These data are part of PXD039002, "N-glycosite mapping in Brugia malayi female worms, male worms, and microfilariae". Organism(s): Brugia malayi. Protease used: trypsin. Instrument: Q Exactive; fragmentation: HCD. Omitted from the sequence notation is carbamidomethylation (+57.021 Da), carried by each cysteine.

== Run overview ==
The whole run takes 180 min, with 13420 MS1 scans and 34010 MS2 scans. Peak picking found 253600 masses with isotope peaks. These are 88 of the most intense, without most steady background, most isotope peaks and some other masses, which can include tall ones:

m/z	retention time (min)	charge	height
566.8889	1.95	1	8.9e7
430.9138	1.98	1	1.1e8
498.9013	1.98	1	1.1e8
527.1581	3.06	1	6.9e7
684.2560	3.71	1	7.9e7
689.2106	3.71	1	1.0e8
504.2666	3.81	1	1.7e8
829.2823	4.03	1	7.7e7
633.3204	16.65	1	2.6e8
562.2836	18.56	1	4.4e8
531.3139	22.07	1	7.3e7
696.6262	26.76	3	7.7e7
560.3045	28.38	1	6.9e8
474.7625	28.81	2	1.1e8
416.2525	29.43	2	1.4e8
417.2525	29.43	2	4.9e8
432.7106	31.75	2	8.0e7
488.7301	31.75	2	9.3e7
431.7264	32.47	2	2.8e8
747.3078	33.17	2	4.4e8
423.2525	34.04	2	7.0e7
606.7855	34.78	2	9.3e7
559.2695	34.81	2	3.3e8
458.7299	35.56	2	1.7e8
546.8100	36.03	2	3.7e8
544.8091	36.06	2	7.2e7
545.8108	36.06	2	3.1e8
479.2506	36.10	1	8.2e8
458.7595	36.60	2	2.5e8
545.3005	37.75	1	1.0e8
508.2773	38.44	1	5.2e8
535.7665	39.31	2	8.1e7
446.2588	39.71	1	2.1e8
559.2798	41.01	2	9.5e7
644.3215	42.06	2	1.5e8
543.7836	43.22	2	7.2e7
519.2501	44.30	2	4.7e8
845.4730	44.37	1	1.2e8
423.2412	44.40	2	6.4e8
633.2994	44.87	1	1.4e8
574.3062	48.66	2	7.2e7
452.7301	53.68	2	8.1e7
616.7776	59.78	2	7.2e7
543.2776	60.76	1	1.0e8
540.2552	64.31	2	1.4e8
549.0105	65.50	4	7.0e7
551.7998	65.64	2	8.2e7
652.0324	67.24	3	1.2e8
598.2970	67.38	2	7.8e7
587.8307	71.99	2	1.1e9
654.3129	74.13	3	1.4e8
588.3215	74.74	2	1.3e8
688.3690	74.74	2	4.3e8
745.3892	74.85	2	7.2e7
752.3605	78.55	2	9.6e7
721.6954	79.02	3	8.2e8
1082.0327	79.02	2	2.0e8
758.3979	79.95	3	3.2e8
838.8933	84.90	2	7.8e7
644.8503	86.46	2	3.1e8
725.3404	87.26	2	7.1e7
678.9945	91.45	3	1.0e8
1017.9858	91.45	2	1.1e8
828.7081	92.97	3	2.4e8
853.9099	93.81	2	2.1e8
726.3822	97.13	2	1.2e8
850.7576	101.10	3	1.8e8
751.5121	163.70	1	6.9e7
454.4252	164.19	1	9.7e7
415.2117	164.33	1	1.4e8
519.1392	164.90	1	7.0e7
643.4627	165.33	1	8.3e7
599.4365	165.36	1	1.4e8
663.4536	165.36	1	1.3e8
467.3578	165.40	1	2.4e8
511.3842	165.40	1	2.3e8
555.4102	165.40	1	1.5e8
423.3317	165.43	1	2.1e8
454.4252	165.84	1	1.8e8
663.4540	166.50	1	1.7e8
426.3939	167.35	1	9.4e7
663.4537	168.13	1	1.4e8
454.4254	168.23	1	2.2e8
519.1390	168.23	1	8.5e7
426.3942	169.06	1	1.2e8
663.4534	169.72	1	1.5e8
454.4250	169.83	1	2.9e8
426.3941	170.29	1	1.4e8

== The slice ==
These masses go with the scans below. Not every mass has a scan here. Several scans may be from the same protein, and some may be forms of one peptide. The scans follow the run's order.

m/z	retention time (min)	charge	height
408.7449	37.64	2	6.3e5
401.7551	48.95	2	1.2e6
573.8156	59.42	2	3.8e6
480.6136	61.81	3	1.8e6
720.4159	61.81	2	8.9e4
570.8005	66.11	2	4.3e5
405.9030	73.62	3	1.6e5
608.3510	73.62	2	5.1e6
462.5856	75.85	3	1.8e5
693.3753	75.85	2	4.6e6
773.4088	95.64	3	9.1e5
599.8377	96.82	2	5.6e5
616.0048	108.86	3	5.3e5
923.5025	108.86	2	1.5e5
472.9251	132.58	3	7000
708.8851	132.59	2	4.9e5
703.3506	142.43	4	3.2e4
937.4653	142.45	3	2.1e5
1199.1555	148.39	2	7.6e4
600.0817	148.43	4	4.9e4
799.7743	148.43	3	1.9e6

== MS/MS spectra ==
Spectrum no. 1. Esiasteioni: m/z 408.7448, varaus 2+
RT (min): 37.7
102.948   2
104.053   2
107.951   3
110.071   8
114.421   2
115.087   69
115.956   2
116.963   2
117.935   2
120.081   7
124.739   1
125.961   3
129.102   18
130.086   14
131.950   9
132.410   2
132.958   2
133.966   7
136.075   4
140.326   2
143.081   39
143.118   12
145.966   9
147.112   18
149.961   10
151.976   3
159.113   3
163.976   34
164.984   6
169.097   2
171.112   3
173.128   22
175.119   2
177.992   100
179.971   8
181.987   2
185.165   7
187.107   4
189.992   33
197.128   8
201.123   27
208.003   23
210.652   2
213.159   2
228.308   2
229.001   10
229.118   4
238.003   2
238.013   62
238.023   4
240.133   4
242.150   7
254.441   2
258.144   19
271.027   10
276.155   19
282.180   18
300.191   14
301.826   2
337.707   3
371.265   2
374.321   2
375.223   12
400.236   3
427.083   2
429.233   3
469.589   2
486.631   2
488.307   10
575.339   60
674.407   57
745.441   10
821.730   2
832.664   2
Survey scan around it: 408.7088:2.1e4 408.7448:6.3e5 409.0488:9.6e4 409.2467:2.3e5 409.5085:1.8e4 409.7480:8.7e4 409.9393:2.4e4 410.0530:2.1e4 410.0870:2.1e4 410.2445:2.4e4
Labelled peaks: a2+ = 115.087, y5+ = 575.339, y6+ = 674.407, b2+ = 143.081, y2+ = 276.155, y2-H2O+ = 258.144, y1+ = 147.112, int(VSL-H2O) = 282.180, y1-H2O+ = 129.102, int(VSL) = 300.191, y1-NH3+ = 130.086, y3+ = 375.223, y7+ = 745.441, y4+ = 488.307, b3+ = 242.150, y6++ = 337.707, int(SLVE) = 429.233
Candidates:
- AAVSLVEK | very strong
From: Adenine phosphoribosyltransferase (Bm13892, A0A0K0IZE9)

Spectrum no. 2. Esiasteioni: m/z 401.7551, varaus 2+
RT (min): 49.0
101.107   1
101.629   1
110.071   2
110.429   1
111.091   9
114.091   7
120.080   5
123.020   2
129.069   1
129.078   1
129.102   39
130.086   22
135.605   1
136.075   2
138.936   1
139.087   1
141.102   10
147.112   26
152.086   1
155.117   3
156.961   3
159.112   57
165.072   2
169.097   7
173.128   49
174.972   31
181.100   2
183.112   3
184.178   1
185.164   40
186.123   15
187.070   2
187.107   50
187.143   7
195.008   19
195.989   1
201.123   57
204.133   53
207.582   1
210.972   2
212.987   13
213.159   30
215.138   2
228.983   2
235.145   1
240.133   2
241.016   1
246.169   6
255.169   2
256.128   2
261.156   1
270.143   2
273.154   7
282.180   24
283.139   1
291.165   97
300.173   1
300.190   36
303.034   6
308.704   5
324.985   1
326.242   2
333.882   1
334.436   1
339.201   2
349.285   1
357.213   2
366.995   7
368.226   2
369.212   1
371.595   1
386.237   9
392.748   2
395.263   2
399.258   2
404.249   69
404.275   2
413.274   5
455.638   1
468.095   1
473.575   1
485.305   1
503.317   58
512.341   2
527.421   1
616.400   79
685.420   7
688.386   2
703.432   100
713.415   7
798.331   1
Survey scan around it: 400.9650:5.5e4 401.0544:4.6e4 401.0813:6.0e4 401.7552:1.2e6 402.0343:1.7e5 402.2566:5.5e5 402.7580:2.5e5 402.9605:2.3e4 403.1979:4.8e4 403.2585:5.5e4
Labelled peaks: y7+ = 703.432, y3+ = 291.165, y6+ = 616.400, y4+ = 404.249, y5+ = 503.317, int(SL) = 201.123, a2+ = 159.112, y2+ = 204.133, b2+ = 187.107, int(SL-CO) = 173.128, int(LV-CO) = 185.164, y1-H2O+ = 129.102, b3+ = 300.190, int(LV) = 213.159, y1+ = 147.112, b3-H2O+ = 282.180, y1-NH3+ = 130.086, y2-H2O+ = 186.123, y4-H2O+ = 386.237, y3-H2O+ = 273.154, b2-H2O+ = 169.097, y7-H2O+ = 685.420, y6++ = 308.704, int(SLVL) = 413.274, int(SL-H2O) = 183.112, precursor-H2O++ = 392.748, int(LVL) = 326.242, b4+ = 399.258, b5+ = 512.341, int(VLSG) = 357.213, y5-H2O+ = 485.305, K immonium = 101.107
Candidates:
- VSLVLSGK | very strong
From: Cyanate hydratase (Bm10909, A0A0J9Y2G5)

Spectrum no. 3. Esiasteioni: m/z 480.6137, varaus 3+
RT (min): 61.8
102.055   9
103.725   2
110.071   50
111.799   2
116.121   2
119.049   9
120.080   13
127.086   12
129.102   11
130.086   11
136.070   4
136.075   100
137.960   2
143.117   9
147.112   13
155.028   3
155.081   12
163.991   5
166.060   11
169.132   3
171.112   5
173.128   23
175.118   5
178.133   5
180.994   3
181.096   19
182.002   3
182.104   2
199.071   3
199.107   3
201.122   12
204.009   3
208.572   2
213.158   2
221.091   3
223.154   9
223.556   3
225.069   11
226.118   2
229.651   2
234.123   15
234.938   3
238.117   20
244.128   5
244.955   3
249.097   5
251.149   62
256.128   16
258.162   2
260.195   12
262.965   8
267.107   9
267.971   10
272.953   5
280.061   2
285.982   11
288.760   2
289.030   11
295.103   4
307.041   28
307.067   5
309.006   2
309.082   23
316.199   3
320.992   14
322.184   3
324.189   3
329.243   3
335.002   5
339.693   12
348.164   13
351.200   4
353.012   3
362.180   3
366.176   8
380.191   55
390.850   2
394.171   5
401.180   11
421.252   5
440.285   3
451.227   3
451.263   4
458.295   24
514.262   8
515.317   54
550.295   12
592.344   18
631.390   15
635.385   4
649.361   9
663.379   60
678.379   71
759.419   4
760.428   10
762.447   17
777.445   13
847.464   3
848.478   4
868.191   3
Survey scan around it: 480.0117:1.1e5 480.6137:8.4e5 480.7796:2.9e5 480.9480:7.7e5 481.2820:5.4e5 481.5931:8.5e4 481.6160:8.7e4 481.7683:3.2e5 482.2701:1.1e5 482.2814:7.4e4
Labelled peaks: Y immonium = 136.075, y6+ = 678.379, b2+ = 251.149, b6+ = 663.379, b3+ = 380.191, y5+ = 515.317, H immonium = 110.071, y4+ = 458.295, int(GPT-H2O) = 238.117, int(PT-H2O) = 181.096, b5+ = 592.344, b7+ = 762.447, int(GPT) = 256.128, int(HEV-H2O) = 348.164, y7+ = 777.445, y1+ = 147.112, y2+ = 260.195, y6++ = 339.693, int(GP-CO) = 127.086, int(GP) = 155.081, y1-H2O+ = 129.102, y1-NH3+ = 130.086, int(AV-CO) = 143.117, E immonium = 102.055, int(HE) = 267.107, a2+ = 223.154, int(HEV) = 366.176, int(HE-H2O) = 249.097, int(AV) = 171.112, a6+ = 635.385, y8+ = 848.478, b3-H2O+ = 362.180, int(YG) = 221.091, y4-H2O+ = 440.285, int(PT) = 199.107, int(VI) = 213.158, y5++ = 258.162, y4++ = 229.651
Candidates:
- LHEVIAVYGPTIK | very strong
From: Cyanate hydratase (Bm10909, A0A0J9Y2G5)

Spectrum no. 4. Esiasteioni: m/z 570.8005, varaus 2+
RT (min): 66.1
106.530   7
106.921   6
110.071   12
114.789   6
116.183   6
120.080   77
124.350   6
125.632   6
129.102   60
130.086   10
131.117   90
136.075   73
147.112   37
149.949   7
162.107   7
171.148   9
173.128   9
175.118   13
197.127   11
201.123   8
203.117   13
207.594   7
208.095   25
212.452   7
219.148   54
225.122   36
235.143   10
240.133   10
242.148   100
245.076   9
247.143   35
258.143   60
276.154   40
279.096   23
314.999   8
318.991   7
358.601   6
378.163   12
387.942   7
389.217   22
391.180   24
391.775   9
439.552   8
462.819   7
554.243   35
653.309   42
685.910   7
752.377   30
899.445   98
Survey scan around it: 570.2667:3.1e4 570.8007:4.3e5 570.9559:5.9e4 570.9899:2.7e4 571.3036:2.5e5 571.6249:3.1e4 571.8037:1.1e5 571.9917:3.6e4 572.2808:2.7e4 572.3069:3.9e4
Labelled peaks: b2+ = 242.148, y7+ = 899.445, F immonium = 120.080, Y immonium = 136.075, y1-H2O+ = 129.102, y2-H2O+ = 258.143, int(FV-CO) = 219.148, y5+ = 653.309, y2+ = 276.154, y1+ = 147.112, b2-NH3+ = 225.122, int(FV) = 247.143, y4+ = 554.243, y6+ = 752.377, y3+ = 391.180, int(YD) = 279.096, b3+ = 389.217, int(VYD) = 378.163, y1-NH3+ = 130.086, int(DE) = 245.076
Candidates:
- LQFVVYDEK | very strong
From: Phosphomannomutase (Bm1_38705, A0A0H5SJM2)

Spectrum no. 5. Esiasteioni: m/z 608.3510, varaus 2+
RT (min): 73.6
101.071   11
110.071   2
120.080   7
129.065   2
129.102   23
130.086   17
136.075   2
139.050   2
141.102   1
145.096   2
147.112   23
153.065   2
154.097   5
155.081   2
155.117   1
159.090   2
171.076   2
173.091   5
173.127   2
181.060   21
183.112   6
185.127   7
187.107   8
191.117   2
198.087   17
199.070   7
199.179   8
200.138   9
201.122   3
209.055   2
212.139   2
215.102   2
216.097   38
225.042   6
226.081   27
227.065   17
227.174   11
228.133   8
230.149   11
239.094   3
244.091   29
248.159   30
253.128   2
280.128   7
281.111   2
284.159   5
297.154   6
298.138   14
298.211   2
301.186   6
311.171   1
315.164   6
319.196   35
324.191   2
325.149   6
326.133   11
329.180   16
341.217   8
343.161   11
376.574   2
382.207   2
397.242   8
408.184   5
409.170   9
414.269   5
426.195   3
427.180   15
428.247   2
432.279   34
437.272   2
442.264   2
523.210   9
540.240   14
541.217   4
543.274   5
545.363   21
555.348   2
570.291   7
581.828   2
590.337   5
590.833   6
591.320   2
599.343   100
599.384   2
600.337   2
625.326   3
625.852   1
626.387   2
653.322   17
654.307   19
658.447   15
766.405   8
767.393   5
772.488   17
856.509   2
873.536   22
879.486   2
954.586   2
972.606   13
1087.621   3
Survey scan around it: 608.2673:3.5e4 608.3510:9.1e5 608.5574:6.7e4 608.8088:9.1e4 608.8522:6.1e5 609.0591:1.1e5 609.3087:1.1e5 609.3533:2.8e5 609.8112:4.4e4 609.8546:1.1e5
Labelled peaks: precursor-H2O++ = 599.343, a2+ = 216.097, y3+ = 319.196, y4+ = 432.279, y2+ = 248.159, b2+ = 244.091, b2-H2O+ = 226.081, y1-H2O+ = 129.102, y1+ = 147.112, y8+ = 873.536, y5+ = 545.363, b6-NH3+ = 654.307, b6-H2O+ = 653.322, y1-NH3+ = 130.086, y7+ = 772.488, b2-NH3+ = 227.065, int(TNL) = 329.180, b4-NH3+ = 427.180, y6+ = 658.447, b5-H2O+ = 540.240, y9+ = 972.606, int(LI) = 227.174, a1+ = 101.071, y2-H2O+ = 230.149, b3-NH3+ = 326.133, b3+ = 343.161, int(NL-CO) = 200.138, int(DV-CO) = 187.107, int(LI-CO) = 199.179, b7-H2O+ = 766.405, int(NLI) = 341.217, int(NL) = 228.133, int(LA) = 185.127, int(VT-H2O) = 183.112, y3-H2O+ = 301.186, b3-H2O+ = 325.149, a3+ = 315.164, b7-NH3+ = 767.393, y4-H2O+ = 414.269, int(AT) = 173.091, b4-H2O+ = 426.195, int(VT) = 201.122, y10+ = 1087.621, int(AT-CO) = 145.096, int(AT-H2O) = 155.081, int(VT-CO) = 173.127, int(TNLI) = 442.264, int(ILA) = 298.211, y8++ = 437.272, b8-H2O+ = 879.486, y8-NH3+ = 856.509, int(VTNL) = 428.247, y9-H2O+ = 954.586, int(DV) = 215.102, int(TNL-H2O) = 311.171
Candidates:
- QDVTNLILATK | very strong
From: Cyanate hydratase (Bm10909, A0A0J9Y2G5)

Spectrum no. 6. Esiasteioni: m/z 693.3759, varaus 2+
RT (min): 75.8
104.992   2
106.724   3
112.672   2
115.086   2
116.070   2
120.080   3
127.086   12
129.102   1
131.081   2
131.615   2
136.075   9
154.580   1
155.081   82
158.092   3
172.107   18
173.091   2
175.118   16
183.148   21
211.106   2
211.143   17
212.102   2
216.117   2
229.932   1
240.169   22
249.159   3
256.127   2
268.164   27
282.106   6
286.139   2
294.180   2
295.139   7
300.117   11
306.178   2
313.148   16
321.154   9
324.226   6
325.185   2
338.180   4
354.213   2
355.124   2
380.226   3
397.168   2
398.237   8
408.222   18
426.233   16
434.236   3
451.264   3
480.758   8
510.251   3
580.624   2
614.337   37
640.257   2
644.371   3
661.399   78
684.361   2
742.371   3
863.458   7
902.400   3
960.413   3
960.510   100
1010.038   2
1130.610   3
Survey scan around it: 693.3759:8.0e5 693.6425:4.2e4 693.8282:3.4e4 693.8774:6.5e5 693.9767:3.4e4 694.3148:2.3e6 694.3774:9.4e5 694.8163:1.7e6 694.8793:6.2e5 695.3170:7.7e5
Labelled peaks: y8+ = 960.510, int(PG) = 155.081, y5+ = 661.399, y11++ = 614.337, int(PGI) = 268.164, int(IP-CO) = 183.148, b5-H2O+ = 408.222, int(IP) = 211.143, b5+ = 426.233, y1+ = 175.118, b4+ = 313.148, int(PG-CO) = 127.086, int(PSD) = 300.117, y2-NH3+ = 321.154, Y immonium = 136.075, y8++ = 480.758, a5+ = 398.237, b4-H2O+ = 295.139, y7+ = 863.458, int(PIL) = 324.226, int(PSD-H2O) = 282.106, y2+ = 338.180, y10+ = 1130.610, y1-NH3+ = 158.092, int(PSDPI) = 510.251, y5-NH3+ = 644.371, y3-NH3+ = 434.236, y3+ = 451.264, precursor-H2O++ = 684.361, int(PSDP) = 397.168, b3+ = 256.127, a2+ = 131.081
Candidates:
- GTPGIPSDPILYR | very strong
From: Cyanate hydratase (Bm10909, A0A0J9Y2G5)

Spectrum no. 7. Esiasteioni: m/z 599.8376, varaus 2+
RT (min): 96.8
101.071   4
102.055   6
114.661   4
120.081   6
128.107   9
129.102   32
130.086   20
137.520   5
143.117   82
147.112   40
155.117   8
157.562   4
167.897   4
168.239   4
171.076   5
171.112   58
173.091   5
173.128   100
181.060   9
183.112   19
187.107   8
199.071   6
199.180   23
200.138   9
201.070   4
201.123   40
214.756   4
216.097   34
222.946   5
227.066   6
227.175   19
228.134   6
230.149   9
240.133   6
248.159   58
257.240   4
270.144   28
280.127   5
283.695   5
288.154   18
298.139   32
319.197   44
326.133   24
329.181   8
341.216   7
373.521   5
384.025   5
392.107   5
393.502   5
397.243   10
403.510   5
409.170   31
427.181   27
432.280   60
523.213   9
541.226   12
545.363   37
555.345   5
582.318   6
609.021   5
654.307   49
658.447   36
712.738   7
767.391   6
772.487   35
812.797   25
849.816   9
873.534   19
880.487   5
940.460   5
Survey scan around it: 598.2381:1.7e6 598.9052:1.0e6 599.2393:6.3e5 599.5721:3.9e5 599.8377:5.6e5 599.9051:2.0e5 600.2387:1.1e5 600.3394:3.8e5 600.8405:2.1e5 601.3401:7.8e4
Relative to scan 5, the neutral mass is about 17.03 Da lighter. Recurring here: that scan's y1+, y2+, y3+, y4+, y5+, y6+, y7+ and y8+. Shifted by that mass: scan 5's b2+ to 227.066, b3+ to 326.133.
Labelled peaks: int(VT-CO) = 173.128, y4+ = 432.280, y2+ = 248.159, b6+ = 654.307, y3+ = 319.197, int(VT) = 201.123, y1+ = 147.112, y5+ = 545.363, y6+ = 658.447, y7+ = 772.487, int(TN) = 216.097, a3+ = 298.139, y1-H2O+ = 129.102, b4-H2O+ = 409.170, b4+ = 427.181, b3+ = 326.133, int(LI-CO) = 199.180, y1-NH3+ = 130.086, int(LI) = 227.175, int(VT-H2O) = 183.112, y8+ = 873.534, b5+ = 541.226, b5-H2O+ = 523.213, y2-H2O+ = 230.149, int(NL-CO) = 200.138, int(TNL) = 329.181, int(NLI) = 341.216, b7+ = 767.391, b2+ = 227.066, int(NL) = 228.134, a2+ = 199.071, int(AT) = 173.091, Q immonium = 101.071
Candidates:
- [-17.0265]-QDVTNLILATK | very strong
From: Cyanate hydratase (Bm10909, A0A0J9Y2G5)

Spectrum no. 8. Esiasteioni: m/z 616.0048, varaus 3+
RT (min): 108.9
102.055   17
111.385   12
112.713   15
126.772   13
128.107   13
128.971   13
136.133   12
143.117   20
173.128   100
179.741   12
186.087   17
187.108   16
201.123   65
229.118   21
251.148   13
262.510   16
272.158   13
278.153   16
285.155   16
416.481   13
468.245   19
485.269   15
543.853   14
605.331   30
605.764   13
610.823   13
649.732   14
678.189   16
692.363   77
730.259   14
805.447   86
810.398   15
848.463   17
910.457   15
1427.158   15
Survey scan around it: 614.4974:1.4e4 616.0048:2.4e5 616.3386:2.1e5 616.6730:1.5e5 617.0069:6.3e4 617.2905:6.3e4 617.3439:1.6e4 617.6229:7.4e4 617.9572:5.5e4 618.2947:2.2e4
Labelled peaks: a2+ = 173.128, y7+ = 805.447, y6+ = 692.363, b2+ = 201.123, y5+ = 605.331, int(VE) = 229.118, b5-NH3+ = 468.245, int(AN) = 186.087, E immonium = 102.055, int(ANV) = 285.155, y2+ = 278.153, int(SV) = 187.108, b5+ = 485.269, b10-H2O+ = 910.457, b3+ = 272.158
Candidates:
- SIANVLEGSGIISVEVMK | strong
From: Cyanate hydratase (Bm10909, A0A0J9Y2G5)

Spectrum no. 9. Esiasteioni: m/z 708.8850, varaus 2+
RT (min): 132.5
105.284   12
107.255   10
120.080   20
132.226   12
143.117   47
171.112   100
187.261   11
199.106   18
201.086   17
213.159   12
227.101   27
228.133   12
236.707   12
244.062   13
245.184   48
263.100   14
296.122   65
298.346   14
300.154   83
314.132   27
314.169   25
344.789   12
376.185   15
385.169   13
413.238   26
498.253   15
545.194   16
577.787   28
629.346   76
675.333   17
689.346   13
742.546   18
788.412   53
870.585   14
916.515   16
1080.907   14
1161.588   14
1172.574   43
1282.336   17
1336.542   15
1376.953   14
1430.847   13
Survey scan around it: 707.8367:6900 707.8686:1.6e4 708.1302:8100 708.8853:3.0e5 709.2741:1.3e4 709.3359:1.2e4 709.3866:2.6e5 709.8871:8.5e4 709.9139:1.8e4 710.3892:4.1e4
Labelled peaks: b2+ = 171.112, b3+ = 300.154, y6+ = 629.346, int(PES-H2O) = 296.122, b7+ = 788.412, y2+ = 245.184, a2+ = 143.117, b11+ = 1172.574, int(PE) = 227.101, int(PES) = 314.132, b4+ = 413.238, int(AEI) = 314.169, F immonium = 120.080, int(PE-CO) = 199.106, int(AE) = 201.086, b6+ = 675.333, int(IFD) = 376.185, int(PESAL) = 498.253, int(FD) = 263.100, int(PESA) = 385.169
Candidates:
- VAEIFDLPESALL | very strong
From: Cyanate hydratase (Bm10909, A0A0J9Y2G5)

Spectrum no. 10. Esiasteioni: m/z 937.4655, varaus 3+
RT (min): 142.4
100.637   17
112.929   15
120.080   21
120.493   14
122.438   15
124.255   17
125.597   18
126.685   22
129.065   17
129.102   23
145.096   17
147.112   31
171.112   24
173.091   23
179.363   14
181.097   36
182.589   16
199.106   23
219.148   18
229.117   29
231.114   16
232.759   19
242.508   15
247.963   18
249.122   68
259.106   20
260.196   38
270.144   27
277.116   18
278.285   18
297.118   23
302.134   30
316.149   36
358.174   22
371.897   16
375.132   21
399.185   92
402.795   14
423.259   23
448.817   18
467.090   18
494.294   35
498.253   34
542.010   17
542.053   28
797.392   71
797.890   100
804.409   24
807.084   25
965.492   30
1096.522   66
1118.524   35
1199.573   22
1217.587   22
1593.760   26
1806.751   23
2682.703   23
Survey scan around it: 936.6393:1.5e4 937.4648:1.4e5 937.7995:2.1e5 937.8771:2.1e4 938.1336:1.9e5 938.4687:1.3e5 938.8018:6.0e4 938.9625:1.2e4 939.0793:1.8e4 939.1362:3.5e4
Labelled peaks: y14++ isotope = 797.890, int(PTAE) = 399.185, y14++ = 797.392, a2+ = 249.122, y9+ = 1096.522, y2+ = 260.196, int(SDL) = 316.149, y4+ = 494.294, b10+ = 1118.524, int(PTAEV) = 498.253, y1+ = 147.112, y8+ = 965.492, int(VSD) = 302.134, int(PTA) = 270.144, y14+ = 1593.760, b7+ = 804.409, y3+ = 423.259, y1-H2O+ = 129.102, b3-H2O+ = 358.174, b11+ = 1217.587, b11-H2O+ = 1199.573, F immonium = 120.080, int(MEN) = 375.132, b2-H2O+ = 259.106, b2+ = 277.116
Candidates:
- EFVSDLIEQGVPTAEVMENVEAYLK | strong
From: Prefoldin subunit 3 (bma-pfd-3, A0A0H5S8J6)

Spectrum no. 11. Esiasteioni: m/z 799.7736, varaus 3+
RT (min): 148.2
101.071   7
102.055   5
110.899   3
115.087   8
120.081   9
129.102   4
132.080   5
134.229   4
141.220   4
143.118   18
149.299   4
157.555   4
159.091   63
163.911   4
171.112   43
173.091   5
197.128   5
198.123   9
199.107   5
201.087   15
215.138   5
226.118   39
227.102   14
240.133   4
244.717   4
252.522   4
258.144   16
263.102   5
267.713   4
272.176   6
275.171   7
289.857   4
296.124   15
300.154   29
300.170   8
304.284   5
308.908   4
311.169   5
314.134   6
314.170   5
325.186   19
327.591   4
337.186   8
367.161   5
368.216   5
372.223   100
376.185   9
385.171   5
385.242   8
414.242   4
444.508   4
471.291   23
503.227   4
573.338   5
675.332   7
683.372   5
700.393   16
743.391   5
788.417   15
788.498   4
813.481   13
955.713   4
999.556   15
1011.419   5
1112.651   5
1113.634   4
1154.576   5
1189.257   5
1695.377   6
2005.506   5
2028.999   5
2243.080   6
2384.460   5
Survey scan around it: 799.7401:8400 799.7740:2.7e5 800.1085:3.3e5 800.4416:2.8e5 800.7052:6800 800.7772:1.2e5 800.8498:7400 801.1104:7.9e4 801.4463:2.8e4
Against scan 9, this peptide measures about 980.54 Da heavier. Shared peaks include that scan's b2+, b3+, b6+ and b7+.
Labelled peaks: y3+ = 372.223, W immonium = 159.091, b2+ = 171.112, int(PQ) = 226.118, b3+ = 300.154, y4+ = 471.291, int(VPQ) = 325.186, a2+ = 143.118, y6+ = 700.393, y2-NH3+ = 258.144, int(AE) = 201.087, y8+ = 999.556, b7+ = 788.417, int(PES-H2O) = 296.124, int(PE) = 227.102, y7+ = 813.481, F immonium = 120.081, int(PQ-CO) = 198.123, int(IFD) = 376.185, int(SALL) = 385.242, int(LW) = 300.170, y2+ = 275.171, b6+ = 675.332, Q immonium = 101.071, int(LW-CO) = 272.176, int(PES) = 314.134, int(PE-CO) = 199.107, int(FD) = 263.102, E immonium = 102.055, int(VP) = 197.128, y6-NH3+ = 683.372, y9+ = 1112.651, int(AEI) = 314.170, b11-H2O+ = 1154.576, int(PESA) = 385.171, int(AE-CO) = 173.091, y1-H2O+ = 129.102
Candidates:
- VAEIFDLPESALLWLQTVPQK | very strong
From: Cyanate hydratase (Bm10909, A0A0J9Y2G5)

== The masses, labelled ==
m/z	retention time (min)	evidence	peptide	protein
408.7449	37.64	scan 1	AAVSLVEK	Adenine phosphoribosyltransferase (A0A0K0IZE9)
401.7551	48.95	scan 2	VSLVLSGK	Cyanate hydratase (A0A0J9Y2G5)
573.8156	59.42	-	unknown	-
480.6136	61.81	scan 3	LHEVIAVYGPTIK	Cyanate hydratase (A0A0J9Y2G5)
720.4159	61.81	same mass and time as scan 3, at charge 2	LHEVIAVYGPTIK	Cyanate hydratase (A0A0J9Y2G5)
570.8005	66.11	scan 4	LQFVVYDEK	Phosphomannomutase (A0A0H5SJM2)
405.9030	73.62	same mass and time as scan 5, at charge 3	QDVTNLILATK	Cyanate hydratase (A0A0J9Y2G5)
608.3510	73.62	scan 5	QDVTNLILATK	Cyanate hydratase (A0A0J9Y2G5)
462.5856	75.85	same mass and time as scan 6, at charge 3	GTPGIPSDPILYR	Cyanate hydratase (A0A0J9Y2G5)
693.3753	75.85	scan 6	GTPGIPSDPILYR	Cyanate hydratase (A0A0J9Y2G5)
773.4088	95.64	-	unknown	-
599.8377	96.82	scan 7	[-17.0265]-QDVTNLILATK	Cyanate hydratase (A0A0J9Y2G5)
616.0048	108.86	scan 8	SIANVLEGSGIISVEVMK	Cyanate hydratase (A0A0J9Y2G5)
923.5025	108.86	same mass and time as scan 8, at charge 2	SIANVLEGSGIISVEVMK	Cyanate hydratase (A0A0J9Y2G5)
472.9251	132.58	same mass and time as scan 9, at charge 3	VAEIFDLPESALL	Cyanate hydratase (A0A0J9Y2G5)
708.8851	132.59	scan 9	VAEIFDLPESALL	Cyanate hydratase (A0A0J9Y2G5)
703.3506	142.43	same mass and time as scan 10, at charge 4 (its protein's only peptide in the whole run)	EFVSDLIEQGVPTAEVMENVEAYLK	bma-pfd-3 (rests on one peptide)
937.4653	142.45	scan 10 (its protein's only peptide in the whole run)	EFVSDLIEQGVPTAEVMENVEAYLK	bma-pfd-3 (rests on one peptide)
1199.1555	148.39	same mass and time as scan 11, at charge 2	VAEIFDLPESALLWLQTVPQK	Cyanate hydratase (A0A0J9Y2G5)
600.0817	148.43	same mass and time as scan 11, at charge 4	VAEIFDLPESALLWLQTVPQK	Cyanate hydratase (A0A0J9Y2G5)
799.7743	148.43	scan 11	VAEIFDLPESALLWLQTVPQK	Cyanate hydratase (A0A0J9Y2G5)

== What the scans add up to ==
- Scans 2, 3, 5, 6, 7, 8, 9 and 11: 7 peptides of Cyanate hydratase (Bm10909, A0A0J9Y2G5). These scans cover residues 4-21, 24-34, 73-119 and 151-158 of its 165 residues.